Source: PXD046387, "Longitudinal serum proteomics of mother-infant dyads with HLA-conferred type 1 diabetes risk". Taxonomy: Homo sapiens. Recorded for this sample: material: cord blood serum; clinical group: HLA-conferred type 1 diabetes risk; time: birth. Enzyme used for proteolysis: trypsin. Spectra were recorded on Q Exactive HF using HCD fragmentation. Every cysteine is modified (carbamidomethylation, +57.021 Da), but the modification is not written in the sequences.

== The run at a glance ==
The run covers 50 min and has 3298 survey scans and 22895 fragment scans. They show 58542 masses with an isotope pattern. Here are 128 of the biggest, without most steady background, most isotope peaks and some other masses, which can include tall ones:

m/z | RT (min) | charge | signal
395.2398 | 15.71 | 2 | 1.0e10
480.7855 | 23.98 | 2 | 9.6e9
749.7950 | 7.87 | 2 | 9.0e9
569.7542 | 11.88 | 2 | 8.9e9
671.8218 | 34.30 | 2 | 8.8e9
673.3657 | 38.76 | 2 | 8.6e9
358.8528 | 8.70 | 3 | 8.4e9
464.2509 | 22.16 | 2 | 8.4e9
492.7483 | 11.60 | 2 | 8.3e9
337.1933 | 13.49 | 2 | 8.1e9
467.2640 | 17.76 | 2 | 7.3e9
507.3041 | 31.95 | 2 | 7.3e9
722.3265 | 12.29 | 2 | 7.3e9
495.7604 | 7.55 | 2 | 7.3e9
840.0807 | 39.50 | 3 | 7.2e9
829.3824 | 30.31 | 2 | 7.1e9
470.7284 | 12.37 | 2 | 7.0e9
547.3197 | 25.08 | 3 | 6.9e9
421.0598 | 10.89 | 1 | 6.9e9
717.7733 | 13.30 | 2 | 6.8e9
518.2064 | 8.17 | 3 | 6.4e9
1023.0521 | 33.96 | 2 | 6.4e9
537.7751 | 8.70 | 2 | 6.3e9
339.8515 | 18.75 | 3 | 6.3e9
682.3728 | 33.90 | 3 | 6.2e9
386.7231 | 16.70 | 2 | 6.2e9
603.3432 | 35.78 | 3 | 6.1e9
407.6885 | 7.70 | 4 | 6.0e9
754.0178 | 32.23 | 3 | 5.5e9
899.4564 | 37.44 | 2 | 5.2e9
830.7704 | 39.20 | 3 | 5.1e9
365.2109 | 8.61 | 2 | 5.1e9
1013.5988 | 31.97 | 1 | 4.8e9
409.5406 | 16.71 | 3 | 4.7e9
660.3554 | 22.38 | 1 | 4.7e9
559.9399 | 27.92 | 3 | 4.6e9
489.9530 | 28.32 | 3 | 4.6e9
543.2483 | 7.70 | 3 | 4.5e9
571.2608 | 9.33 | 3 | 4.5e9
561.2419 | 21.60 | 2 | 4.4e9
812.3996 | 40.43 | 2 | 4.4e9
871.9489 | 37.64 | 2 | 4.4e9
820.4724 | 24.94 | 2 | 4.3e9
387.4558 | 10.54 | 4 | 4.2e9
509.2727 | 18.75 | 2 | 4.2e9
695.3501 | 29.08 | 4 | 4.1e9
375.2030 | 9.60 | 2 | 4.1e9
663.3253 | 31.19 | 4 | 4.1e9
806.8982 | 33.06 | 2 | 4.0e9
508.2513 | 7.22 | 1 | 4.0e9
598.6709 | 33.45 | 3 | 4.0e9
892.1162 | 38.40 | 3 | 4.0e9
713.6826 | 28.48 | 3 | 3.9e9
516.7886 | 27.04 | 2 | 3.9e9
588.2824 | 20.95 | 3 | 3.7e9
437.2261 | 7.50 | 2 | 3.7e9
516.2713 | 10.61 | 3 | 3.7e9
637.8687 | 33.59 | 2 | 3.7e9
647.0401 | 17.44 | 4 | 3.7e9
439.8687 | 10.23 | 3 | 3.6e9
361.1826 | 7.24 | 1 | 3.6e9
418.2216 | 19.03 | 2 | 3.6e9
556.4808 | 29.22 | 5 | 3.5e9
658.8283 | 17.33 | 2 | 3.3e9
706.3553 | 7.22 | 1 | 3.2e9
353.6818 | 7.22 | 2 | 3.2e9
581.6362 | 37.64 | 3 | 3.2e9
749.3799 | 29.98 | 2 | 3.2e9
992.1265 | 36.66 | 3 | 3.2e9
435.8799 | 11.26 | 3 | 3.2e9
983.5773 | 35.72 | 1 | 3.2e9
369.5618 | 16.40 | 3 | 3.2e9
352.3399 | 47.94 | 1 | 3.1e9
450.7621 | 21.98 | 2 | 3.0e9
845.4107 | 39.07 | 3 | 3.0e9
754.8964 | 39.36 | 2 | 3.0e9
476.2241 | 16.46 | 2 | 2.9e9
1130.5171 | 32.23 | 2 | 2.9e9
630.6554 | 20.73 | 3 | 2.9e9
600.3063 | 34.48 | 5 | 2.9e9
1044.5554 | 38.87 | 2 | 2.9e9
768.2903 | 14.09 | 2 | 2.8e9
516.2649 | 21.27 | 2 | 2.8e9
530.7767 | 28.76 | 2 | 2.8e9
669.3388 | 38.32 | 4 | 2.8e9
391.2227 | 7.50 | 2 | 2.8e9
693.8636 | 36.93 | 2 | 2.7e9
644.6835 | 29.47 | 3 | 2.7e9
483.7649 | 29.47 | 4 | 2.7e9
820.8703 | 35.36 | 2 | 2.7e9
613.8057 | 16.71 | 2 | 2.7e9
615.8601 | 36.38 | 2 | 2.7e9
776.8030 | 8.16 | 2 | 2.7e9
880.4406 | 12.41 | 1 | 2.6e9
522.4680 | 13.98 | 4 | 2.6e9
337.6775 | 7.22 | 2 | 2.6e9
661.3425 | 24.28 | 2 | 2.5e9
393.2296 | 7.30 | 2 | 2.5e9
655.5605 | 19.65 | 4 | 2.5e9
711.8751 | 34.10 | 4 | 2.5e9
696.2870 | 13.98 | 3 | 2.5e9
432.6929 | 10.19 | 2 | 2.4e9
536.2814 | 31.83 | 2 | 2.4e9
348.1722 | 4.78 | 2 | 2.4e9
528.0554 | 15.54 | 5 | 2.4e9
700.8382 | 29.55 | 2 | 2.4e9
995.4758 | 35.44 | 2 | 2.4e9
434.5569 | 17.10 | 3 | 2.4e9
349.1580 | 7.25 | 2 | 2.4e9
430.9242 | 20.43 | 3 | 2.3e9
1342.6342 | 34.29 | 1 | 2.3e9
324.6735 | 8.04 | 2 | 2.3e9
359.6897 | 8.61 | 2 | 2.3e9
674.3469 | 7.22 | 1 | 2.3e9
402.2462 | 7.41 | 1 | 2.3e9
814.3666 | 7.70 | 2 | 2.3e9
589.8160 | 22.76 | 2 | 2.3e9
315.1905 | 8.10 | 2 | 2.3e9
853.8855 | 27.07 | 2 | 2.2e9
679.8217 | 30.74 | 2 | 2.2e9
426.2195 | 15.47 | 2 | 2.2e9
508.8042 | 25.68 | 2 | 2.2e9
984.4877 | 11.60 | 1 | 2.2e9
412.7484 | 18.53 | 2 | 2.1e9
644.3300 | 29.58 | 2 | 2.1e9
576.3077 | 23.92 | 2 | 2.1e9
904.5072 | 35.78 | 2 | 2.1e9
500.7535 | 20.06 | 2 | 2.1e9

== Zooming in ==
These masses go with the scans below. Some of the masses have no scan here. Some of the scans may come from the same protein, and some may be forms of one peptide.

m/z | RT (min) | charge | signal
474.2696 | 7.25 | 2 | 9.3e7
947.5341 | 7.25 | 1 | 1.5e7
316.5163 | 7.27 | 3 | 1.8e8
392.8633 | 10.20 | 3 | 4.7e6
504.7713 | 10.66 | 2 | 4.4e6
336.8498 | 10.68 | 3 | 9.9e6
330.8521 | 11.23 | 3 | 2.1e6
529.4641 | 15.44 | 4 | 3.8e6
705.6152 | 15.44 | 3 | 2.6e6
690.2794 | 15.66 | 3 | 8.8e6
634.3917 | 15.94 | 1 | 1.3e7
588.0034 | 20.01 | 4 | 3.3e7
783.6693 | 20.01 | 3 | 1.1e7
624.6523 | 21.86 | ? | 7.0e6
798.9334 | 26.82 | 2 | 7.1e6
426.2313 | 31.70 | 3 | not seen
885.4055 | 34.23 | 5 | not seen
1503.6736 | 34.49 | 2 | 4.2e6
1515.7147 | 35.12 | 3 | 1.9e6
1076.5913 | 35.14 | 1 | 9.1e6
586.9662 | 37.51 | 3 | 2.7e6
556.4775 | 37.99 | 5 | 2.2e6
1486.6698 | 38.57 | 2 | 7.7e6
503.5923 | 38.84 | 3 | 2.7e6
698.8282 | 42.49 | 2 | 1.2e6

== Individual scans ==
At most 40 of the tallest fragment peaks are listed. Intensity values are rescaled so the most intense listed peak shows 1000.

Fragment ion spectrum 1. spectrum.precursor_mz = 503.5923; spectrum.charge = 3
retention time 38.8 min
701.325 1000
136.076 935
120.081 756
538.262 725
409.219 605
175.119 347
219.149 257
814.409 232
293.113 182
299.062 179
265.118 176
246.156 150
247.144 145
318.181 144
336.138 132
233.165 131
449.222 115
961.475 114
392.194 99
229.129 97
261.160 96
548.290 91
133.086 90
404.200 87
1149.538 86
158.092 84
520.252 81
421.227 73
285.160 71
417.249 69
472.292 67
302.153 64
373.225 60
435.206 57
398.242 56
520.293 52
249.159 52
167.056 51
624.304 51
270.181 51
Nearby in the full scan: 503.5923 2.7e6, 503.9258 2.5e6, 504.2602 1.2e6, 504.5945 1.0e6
Suggested sequence: VFLGMFLYEYAR - almost certain
Peak labels: 120.081 = F immonium; 136.076 = Y immonium; 158.092 = y1-NH3; 175.119 = y1; 219.149 = a2; 233.165 = int(FL-CO); 246.156 = y2; 247.144 = b2; 261.160 = int(FL); 265.118 = int(YE-CO); 293.113 = int(YE); 302.153 = int(LGM); 318.181 = int(FLG); 336.138 = int(GMF); 392.194 = y3-NH3; 409.219 = y3; 417.249 = b4; 449.222 = int(FLGM); 520.252 = y4-H2O; 520.293 = a5; 538.262 = y4; 548.290 = b5; 701.325 = y5; 814.409 = y6; 961.475 = y7; 1149.538 = y9

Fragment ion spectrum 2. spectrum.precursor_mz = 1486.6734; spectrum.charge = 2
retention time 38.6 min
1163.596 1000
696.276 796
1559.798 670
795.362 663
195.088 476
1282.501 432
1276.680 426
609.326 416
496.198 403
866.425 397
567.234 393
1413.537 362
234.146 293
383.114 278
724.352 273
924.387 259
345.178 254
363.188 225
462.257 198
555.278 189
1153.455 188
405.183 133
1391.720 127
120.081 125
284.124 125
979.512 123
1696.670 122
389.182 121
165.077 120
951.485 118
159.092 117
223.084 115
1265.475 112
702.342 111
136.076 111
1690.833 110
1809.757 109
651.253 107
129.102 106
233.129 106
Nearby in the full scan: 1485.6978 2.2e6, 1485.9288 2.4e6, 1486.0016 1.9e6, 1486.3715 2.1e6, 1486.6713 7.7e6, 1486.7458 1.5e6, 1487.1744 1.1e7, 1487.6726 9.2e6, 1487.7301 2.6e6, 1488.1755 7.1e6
Suggested sequence: SH[+15.9949]CIAEVENDE[-18.0106]MPADLPSLAADFVESK - about even
Peak labels: 120.081 = F immonium; 129.102 = y1-H2O; 223.084 = b2-H2O; 234.146 = y2; 284.124 = int(PAD); 345.178 = y3-H2O; 363.188 = y3; 383.114 = b3-H2O; 462.257 = y4; 496.198 = b4-H2O; 555.278 = int(PSLAAD); 567.234 = b5-H2O; 609.326 = y5; 696.276 = b6-H2O; 724.352 = y6; 866.425 = y8; 924.387 = b8-H2O; 979.512 = y9; 1153.455 = b10-H2O; 1163.596 = y11; 1265.475 = b11-NH3; 1276.680 = y12; 1282.501 = b11; 1413.537 = b12; 1559.798 = y15; 1690.833 = y16; 1696.670 = b15; 1809.757 = b16

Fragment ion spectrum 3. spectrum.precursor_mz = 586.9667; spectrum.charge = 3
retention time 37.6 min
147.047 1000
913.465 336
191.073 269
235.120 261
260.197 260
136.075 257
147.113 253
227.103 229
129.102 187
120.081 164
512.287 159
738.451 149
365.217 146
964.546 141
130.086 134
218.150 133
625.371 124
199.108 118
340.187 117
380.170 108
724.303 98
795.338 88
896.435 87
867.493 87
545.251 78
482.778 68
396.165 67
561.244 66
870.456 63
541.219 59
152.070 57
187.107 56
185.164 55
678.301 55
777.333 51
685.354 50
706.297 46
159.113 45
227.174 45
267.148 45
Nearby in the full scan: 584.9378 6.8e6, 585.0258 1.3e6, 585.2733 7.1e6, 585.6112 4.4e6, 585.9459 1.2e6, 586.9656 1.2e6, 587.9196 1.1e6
Suggested sequence: no peptide assigned

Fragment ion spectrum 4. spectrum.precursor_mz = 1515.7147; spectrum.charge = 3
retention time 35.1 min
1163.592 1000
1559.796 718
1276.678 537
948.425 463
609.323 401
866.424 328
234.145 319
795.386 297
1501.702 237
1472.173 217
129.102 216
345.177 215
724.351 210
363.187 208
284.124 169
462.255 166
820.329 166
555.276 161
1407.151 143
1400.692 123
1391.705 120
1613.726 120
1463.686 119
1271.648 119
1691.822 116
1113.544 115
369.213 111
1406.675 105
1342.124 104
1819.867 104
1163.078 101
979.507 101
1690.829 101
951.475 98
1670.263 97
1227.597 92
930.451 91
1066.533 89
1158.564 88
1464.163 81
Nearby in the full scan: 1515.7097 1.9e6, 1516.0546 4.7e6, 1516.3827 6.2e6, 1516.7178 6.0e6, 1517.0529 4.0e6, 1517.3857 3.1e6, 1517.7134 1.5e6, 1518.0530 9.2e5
Suggested sequence: none found

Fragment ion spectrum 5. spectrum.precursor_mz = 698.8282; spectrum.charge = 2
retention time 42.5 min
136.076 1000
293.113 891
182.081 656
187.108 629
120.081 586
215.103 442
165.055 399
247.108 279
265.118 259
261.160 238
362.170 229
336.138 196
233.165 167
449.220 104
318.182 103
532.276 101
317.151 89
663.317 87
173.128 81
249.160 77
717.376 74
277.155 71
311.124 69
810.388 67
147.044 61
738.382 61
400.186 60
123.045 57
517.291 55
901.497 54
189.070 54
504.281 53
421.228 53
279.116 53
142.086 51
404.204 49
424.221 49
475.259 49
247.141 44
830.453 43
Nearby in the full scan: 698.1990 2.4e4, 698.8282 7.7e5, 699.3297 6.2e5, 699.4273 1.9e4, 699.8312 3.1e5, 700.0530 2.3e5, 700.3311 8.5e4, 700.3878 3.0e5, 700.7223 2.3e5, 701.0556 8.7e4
Suggested sequence: DVFLGMFLYEY - almost certain
Peak labels: 120.081 = F immonium; 136.076 = Y immonium; 182.081 = y1; 187.108 = a2; 189.070 = int(GM); 215.103 = b2; 233.165 = int(FL-CO); 249.160 = int(LY-CO); 261.160 = int(FL); 277.155 = int(LY); 279.116 = int(MF); 293.113 = y2-H2O; 311.124 = y2; 318.182 = int(FLG); 336.138 = int(GMF); 362.170 = b3; 424.221 = int(FLY); 449.220 = int(FLGM); 475.259 = b4; 504.281 = a5; 532.276 = b5; 663.317 = b6; 810.388 = b7

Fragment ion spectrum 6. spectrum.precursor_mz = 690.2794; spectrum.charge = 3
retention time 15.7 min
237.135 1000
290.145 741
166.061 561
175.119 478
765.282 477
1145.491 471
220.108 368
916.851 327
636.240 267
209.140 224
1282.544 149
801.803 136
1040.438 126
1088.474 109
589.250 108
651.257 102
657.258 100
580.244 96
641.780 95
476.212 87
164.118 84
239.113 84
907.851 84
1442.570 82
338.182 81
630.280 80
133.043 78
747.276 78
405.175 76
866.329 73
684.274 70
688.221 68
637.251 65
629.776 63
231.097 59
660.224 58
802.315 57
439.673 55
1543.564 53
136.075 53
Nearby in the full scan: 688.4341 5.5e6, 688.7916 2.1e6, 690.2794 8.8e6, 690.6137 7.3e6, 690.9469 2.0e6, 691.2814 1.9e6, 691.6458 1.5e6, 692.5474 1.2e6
Suggested sequence: VHTECCHGD[-18.0106]LLECADDR - highly likely
Peak labels: 133.043 = C(cam) immonium; 175.119 = y1; 209.140 = a2; 231.097 = int(TE); 237.135 = b2; 239.113 = int(HT); 290.145 = y2; 338.182 = b3; 405.175 = y3; 476.212 = y4; 636.240 = y5; 641.780 = y11++; 657.258 = y16+++; 684.274 = parent-H2O+++; 747.276 = y6-H2O; 765.282 = y6; 801.803 = y13++; 866.329 = y14++; 907.851 = y15-H2O++; 916.851 = y15++; 1088.474 = y9; 1145.491 = y10; 1282.544 = y11; 1442.570 = y12

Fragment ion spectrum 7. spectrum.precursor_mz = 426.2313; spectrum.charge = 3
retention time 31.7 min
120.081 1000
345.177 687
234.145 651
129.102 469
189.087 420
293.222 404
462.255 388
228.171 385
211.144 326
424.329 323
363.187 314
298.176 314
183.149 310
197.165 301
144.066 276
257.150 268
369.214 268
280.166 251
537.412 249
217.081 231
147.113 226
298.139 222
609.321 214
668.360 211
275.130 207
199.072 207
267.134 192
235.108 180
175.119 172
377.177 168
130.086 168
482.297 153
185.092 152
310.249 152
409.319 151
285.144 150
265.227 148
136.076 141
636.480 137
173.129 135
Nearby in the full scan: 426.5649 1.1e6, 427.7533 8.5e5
Suggested sequence: LPSLAADFVESK - almost certain
Peak labels: 120.081 = F immonium; 129.102 = y1-H2O; 130.086 = y1-NH3; 147.113 = y1; 183.149 = a2; 185.092 = int(PS); 189.087 = int(ES-CO); 199.072 = int(ES-H2O); 211.144 = b2; 217.081 = int(ES); 234.145 = y2; 280.166 = b3-H2O; 298.176 = b3; 345.177 = y3-H2O; 363.187 = y3; 369.214 = int(PSLA); 462.255 = y4; 482.297 = b5; 609.321 = y5; 668.360 = b7

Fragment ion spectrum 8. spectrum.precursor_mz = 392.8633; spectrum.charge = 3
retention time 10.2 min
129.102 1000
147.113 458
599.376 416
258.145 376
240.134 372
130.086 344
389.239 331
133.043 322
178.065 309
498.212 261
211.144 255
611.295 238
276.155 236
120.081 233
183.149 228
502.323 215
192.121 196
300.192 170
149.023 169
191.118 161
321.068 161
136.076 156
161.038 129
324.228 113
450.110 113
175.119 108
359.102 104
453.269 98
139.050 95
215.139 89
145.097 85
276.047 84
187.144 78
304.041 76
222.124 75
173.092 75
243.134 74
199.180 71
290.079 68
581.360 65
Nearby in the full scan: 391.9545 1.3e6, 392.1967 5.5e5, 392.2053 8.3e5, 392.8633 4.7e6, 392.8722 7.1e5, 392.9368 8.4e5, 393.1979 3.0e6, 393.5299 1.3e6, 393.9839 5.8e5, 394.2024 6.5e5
Suggested sequence: CCEKPLLEK - almost certain
Peak labels: 129.102 = y1-H2O; 130.086 = y1-NH3; 133.043 = a1; 147.113 = y1; 258.145 = y2-H2O; 276.155 = y2; 300.192 = y5++; 321.068 = b2; 324.228 = int(PLL); 389.239 = y3; 450.110 = b3; 453.269 = int(PLLE); 502.323 = y4; 581.360 = y5-H2O; 599.376 = y5

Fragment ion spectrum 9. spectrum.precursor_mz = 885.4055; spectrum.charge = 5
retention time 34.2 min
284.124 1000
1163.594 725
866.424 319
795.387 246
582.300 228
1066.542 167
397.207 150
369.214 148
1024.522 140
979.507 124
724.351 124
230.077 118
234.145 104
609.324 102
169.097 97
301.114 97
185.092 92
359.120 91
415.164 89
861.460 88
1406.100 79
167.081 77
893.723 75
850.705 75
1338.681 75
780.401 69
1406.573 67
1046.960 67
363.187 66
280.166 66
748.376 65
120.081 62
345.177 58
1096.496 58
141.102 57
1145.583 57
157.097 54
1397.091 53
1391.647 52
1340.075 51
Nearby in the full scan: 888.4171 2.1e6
Suggested sequence: ECCEK[+162.0528]PLLEKSHCIAEVENDEMPADLPSLAADFVESK - less likely; else ECCEKPLLEK[+162.0528]SHCIAEVENDEMPADLPSLAADFVESK - less likely
These differ only in where the modification sits.
Peak labels (first sequence): 120.081 = F immonium; 141.102 = int(PA-CO); 157.097 = int(PS-CO); 167.081 = int(PS-H2O); 169.097 = int(PA); 185.092 = int(PS); 230.077 = int(ND); 234.145 = y2; 284.124 = int(PAD); 345.177 = y3-H2O; 359.120 = int(END); 363.187 = y3; 369.214 = int(PSLA); 397.207 = int(PADL); 415.164 = int(MPAD); 582.300 = y11++; 609.324 = y5; 724.351 = y6; 780.401 = y15++; 795.387 = y7; 866.424 = y8; 979.507 = y9; 1066.542 = y10; 1145.583 = y11-H2O; 1163.594 = y11

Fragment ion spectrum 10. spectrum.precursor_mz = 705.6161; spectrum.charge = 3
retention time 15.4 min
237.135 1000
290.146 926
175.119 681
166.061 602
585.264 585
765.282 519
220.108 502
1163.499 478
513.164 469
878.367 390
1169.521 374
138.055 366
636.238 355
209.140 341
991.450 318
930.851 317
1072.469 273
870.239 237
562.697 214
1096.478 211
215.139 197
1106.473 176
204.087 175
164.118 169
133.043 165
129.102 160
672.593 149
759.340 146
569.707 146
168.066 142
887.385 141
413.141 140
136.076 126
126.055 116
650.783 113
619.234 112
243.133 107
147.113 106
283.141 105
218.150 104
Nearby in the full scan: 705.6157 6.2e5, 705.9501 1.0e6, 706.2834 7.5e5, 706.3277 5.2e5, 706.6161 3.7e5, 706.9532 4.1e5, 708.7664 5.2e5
Compared with scan 6, the neutral mass is about 46.01 Da heavier. Recurring here: scan 6's b2, y1, y2, y5 and y6. Moved by the same mass, divided by the ion's charge: that scan's y16+++ to 672.593.
Suggested sequence: VHT[+27.9949]ECCHGDLLECADDR - highly likely
Peak labels: 133.043 = C(cam) immonium; 175.119 = y1; 209.140 = a2; 215.139 = int(LE-CO); 237.135 = b2; 243.133 = int(LE); 290.146 = y2; 562.697 = b9++; 619.234 = b10++; 636.238 = y5; 650.783 = y11++; 672.593 = y16+++; 765.282 = y6; 878.367 = y7; 930.851 = y15-H2O++; 991.450 = y8; 1106.473 = y9; 1163.499 = y10

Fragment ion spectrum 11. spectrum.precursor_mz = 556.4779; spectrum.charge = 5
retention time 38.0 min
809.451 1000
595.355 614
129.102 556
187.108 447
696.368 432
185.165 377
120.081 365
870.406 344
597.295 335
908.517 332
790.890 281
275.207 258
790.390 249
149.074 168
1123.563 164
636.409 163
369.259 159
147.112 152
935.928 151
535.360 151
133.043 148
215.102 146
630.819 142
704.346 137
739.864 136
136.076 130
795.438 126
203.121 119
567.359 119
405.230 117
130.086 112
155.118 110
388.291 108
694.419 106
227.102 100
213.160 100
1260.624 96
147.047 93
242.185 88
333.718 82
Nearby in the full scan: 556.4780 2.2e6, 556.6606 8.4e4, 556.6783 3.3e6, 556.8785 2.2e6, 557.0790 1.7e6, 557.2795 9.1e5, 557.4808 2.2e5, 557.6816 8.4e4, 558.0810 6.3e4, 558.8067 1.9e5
Suggested sequence: LVRPEVDVMCTAFHDNEETFLKK - almost certain
Peak labels: 120.081 = F immonium; 129.102 = y1-H2O; 130.086 = y1-NH3; 133.043 = C(cam) immonium; 147.112 = y1; 185.165 = a2; 187.108 = int(VD-CO); 213.160 = b2; 215.102 = int(VD); 227.102 = int(PE); 242.185 = int(LK); 275.207 = y2; 369.259 = b3; 388.291 = y3; 405.230 = b7++; 535.360 = y4; 567.359 = a5; 595.355 = b5; 630.819 = y10++; 636.409 = y5; 694.419 = b6; 704.346 = y11++; 739.864 = y12++; 790.390 = y13++; 790.890 = y13++ iso1; 809.451 = b7; 870.406 = y14++; 908.517 = b8; 935.928 = y15++; 1123.563 = y9; 1260.624 = y10

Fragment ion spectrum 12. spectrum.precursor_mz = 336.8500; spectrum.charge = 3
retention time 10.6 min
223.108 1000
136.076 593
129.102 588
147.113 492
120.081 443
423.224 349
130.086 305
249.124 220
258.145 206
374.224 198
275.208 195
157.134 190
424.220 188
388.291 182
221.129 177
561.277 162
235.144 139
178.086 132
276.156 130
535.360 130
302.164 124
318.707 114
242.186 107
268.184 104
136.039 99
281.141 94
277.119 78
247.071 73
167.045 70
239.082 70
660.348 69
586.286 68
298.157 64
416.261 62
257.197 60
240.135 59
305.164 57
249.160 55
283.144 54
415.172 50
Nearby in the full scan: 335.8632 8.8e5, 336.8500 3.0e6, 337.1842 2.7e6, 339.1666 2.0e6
Compared with scan 11, this peptide measures about 1769.82 Da lighter. Recurring here: that scan's y1, y2, y3 and y4.
Suggested sequence: NEETFLKK - almost certain
Peak labels: 120.081 = F immonium; 129.102 = y1-H2O; 130.086 = y1-NH3; 147.113 = y1; 257.197 = y2-H2O; 268.184 = y4++; 275.208 = y2; 318.707 = y5++; 374.224 = y6-H2O++; 388.291 = y3; 535.360 = y4

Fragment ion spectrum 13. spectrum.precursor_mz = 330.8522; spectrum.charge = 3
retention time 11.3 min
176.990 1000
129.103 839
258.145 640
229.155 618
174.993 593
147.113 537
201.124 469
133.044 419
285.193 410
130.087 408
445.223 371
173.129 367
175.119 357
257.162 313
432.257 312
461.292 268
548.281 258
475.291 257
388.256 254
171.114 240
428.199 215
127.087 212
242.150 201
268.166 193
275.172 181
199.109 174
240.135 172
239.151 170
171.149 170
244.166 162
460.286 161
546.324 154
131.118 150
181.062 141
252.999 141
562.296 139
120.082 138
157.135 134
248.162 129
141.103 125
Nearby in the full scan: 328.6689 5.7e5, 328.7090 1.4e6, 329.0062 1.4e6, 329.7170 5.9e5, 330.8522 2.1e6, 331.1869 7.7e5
Suggested sequence: [+43.0058]-LKCASLQK - more likely than not; else LK[+43.0058]CASLQK - less likely
These differ only in where the modification sits.
Peak labels (first sequence): 129.103 = a1; 130.087 = y1-NH3; 133.044 = C(cam) immonium; 147.113 = y1; 257.162 = y2-H2O; 258.145 = y2-NH3; 268.166 = b2-NH3; 275.172 = y2; 285.193 = b2; 388.256 = y3; 428.199 = b3-NH3; 445.223 = b3; 475.291 = y4; 546.324 = y5

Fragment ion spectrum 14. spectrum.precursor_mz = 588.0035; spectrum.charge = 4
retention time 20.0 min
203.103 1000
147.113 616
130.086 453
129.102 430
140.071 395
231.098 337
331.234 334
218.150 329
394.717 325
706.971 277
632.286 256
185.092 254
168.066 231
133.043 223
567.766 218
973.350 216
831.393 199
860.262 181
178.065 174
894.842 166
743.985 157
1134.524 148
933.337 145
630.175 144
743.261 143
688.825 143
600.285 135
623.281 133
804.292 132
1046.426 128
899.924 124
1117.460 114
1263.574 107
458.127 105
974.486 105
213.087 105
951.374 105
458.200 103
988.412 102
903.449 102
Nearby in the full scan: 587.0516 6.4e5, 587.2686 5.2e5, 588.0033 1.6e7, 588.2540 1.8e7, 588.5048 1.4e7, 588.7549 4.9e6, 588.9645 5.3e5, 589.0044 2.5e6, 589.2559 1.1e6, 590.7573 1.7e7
Suggested sequence: TECCHGDLLECADDRADLAK - almost certain
Peak labels: 129.102 = y1-H2O; 130.086 = y1-NH3; 133.043 = C(cam) immonium; 147.113 = y1; 203.103 = a2; 213.087 = b2-H2O; 218.150 = y2; 231.098 = b2; 331.234 = y3; 394.717 = y7++; 458.127 = int(CCH); 458.200 = int(ADDR); 567.766 = y10++; 600.285 = y16+++; 623.281 = y11-H2O++; 632.286 = y11++; 688.825 = y12++; 706.971 = y18+++; 831.393 = y15++; 860.262 = b7; 899.924 = y16++; 903.449 = y8; 973.350 = b8; 974.486 = y9; 1134.524 = y10; 1263.574 = y11

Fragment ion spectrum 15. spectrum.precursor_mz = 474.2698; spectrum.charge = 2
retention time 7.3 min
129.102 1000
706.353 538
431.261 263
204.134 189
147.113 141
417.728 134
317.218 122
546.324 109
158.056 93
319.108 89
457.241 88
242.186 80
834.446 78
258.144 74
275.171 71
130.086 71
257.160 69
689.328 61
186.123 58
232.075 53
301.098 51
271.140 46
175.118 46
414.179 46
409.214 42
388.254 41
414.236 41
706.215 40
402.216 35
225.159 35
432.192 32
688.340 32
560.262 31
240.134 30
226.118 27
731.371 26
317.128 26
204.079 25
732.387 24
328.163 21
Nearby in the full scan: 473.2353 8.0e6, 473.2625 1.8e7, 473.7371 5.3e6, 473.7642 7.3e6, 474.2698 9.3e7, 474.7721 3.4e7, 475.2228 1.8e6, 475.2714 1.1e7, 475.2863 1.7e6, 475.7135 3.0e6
Suggested sequence: LKCASLQK - almost certain
Peak labels: 129.102 = y1-H2O; 130.086 = y1-NH3; 147.113 = y1; 225.159 = b2-NH3; 242.186 = b2; 257.160 = y2-H2O; 258.144 = y2-NH3; 275.171 = y2; 301.098 = int(CAS-H2O); 319.108 = int(CAS); 388.254 = y3; 402.216 = b3; 409.214 = y7-NH3++; 417.728 = y7++; 432.192 = int(CASL); 546.324 = y5; 688.340 = y6-H2O; 689.328 = y6-NH3; 706.353 = y6; 834.446 = y7

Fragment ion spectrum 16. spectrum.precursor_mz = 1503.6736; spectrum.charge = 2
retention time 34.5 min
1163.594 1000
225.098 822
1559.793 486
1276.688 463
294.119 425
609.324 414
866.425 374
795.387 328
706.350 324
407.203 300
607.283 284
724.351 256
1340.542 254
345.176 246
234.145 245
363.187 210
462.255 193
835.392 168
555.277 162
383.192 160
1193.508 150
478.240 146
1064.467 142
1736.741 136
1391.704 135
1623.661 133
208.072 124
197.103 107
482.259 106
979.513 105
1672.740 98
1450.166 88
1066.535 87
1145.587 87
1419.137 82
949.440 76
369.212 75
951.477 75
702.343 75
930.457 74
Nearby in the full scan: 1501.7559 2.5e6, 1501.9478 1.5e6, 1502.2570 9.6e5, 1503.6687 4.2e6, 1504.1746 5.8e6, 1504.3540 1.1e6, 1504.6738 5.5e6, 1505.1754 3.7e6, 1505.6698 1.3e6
Suggested sequence: unidentified

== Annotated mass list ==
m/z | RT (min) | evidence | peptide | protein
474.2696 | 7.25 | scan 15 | LKCASLQK | ALB
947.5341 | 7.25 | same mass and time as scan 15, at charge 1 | LKCASLQK | ALB
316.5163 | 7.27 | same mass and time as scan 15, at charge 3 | LKCASLQK | ALB
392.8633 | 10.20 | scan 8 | CCEKPLLEK | ALB
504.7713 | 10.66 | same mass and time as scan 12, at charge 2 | NEETFLKK | ALB
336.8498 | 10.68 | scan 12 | NEETFLKK | ALB
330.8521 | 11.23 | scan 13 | [+43.0058]-LKCASLQK (site uncertain) | ALB
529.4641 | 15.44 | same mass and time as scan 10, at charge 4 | VHT[+27.9949]ECCHGDLLECADDR | ALB
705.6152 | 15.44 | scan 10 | VHT[+27.9949]ECCHGDLLECADDR | ALB
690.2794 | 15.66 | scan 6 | VHTECCHGD[-18.0106]LLECADDR | ALB
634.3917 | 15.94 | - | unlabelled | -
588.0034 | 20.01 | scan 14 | TECCHGDLLECADDRADLAK | ALB
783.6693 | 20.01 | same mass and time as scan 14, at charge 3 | TECCHGDLLECADDRADLAK | ALB
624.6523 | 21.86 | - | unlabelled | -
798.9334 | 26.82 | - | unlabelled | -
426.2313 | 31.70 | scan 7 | LPSLAADFVESK | ALB
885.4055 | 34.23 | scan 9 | ECCEK[+162.0528]PLLEKSHCIAEVENDEMPADLPSLAADFVESK (only a guess) | ALB, if the peptide is right
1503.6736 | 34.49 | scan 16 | unlabelled | -
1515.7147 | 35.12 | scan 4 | unlabelled | -
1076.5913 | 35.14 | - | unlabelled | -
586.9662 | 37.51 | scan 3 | unlabelled | -
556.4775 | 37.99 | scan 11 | LVRPEVDVMCTAFHDNEETFLKK | ALB
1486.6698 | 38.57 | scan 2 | SH[+15.9949]CIAEVENDE[-18.0106]MPADLPSLAADFVESK (only a guess) | ALB, if the peptide is right
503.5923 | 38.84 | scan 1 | VFLGMFLYEYAR | ALB
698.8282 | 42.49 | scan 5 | DVFLGMFLYEY | ALB

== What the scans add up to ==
- Scans 1, 5, 6, 7, 8, 10, 11, 12, 13, 14 and 15: 9 peptides of Albumin (ALB, P02768). These scans cover residues 139-161, 222-229, 265-286, 302-310, 326-337 and 348-360 of its 609 residues. Scans 2 and 9 may belong here too.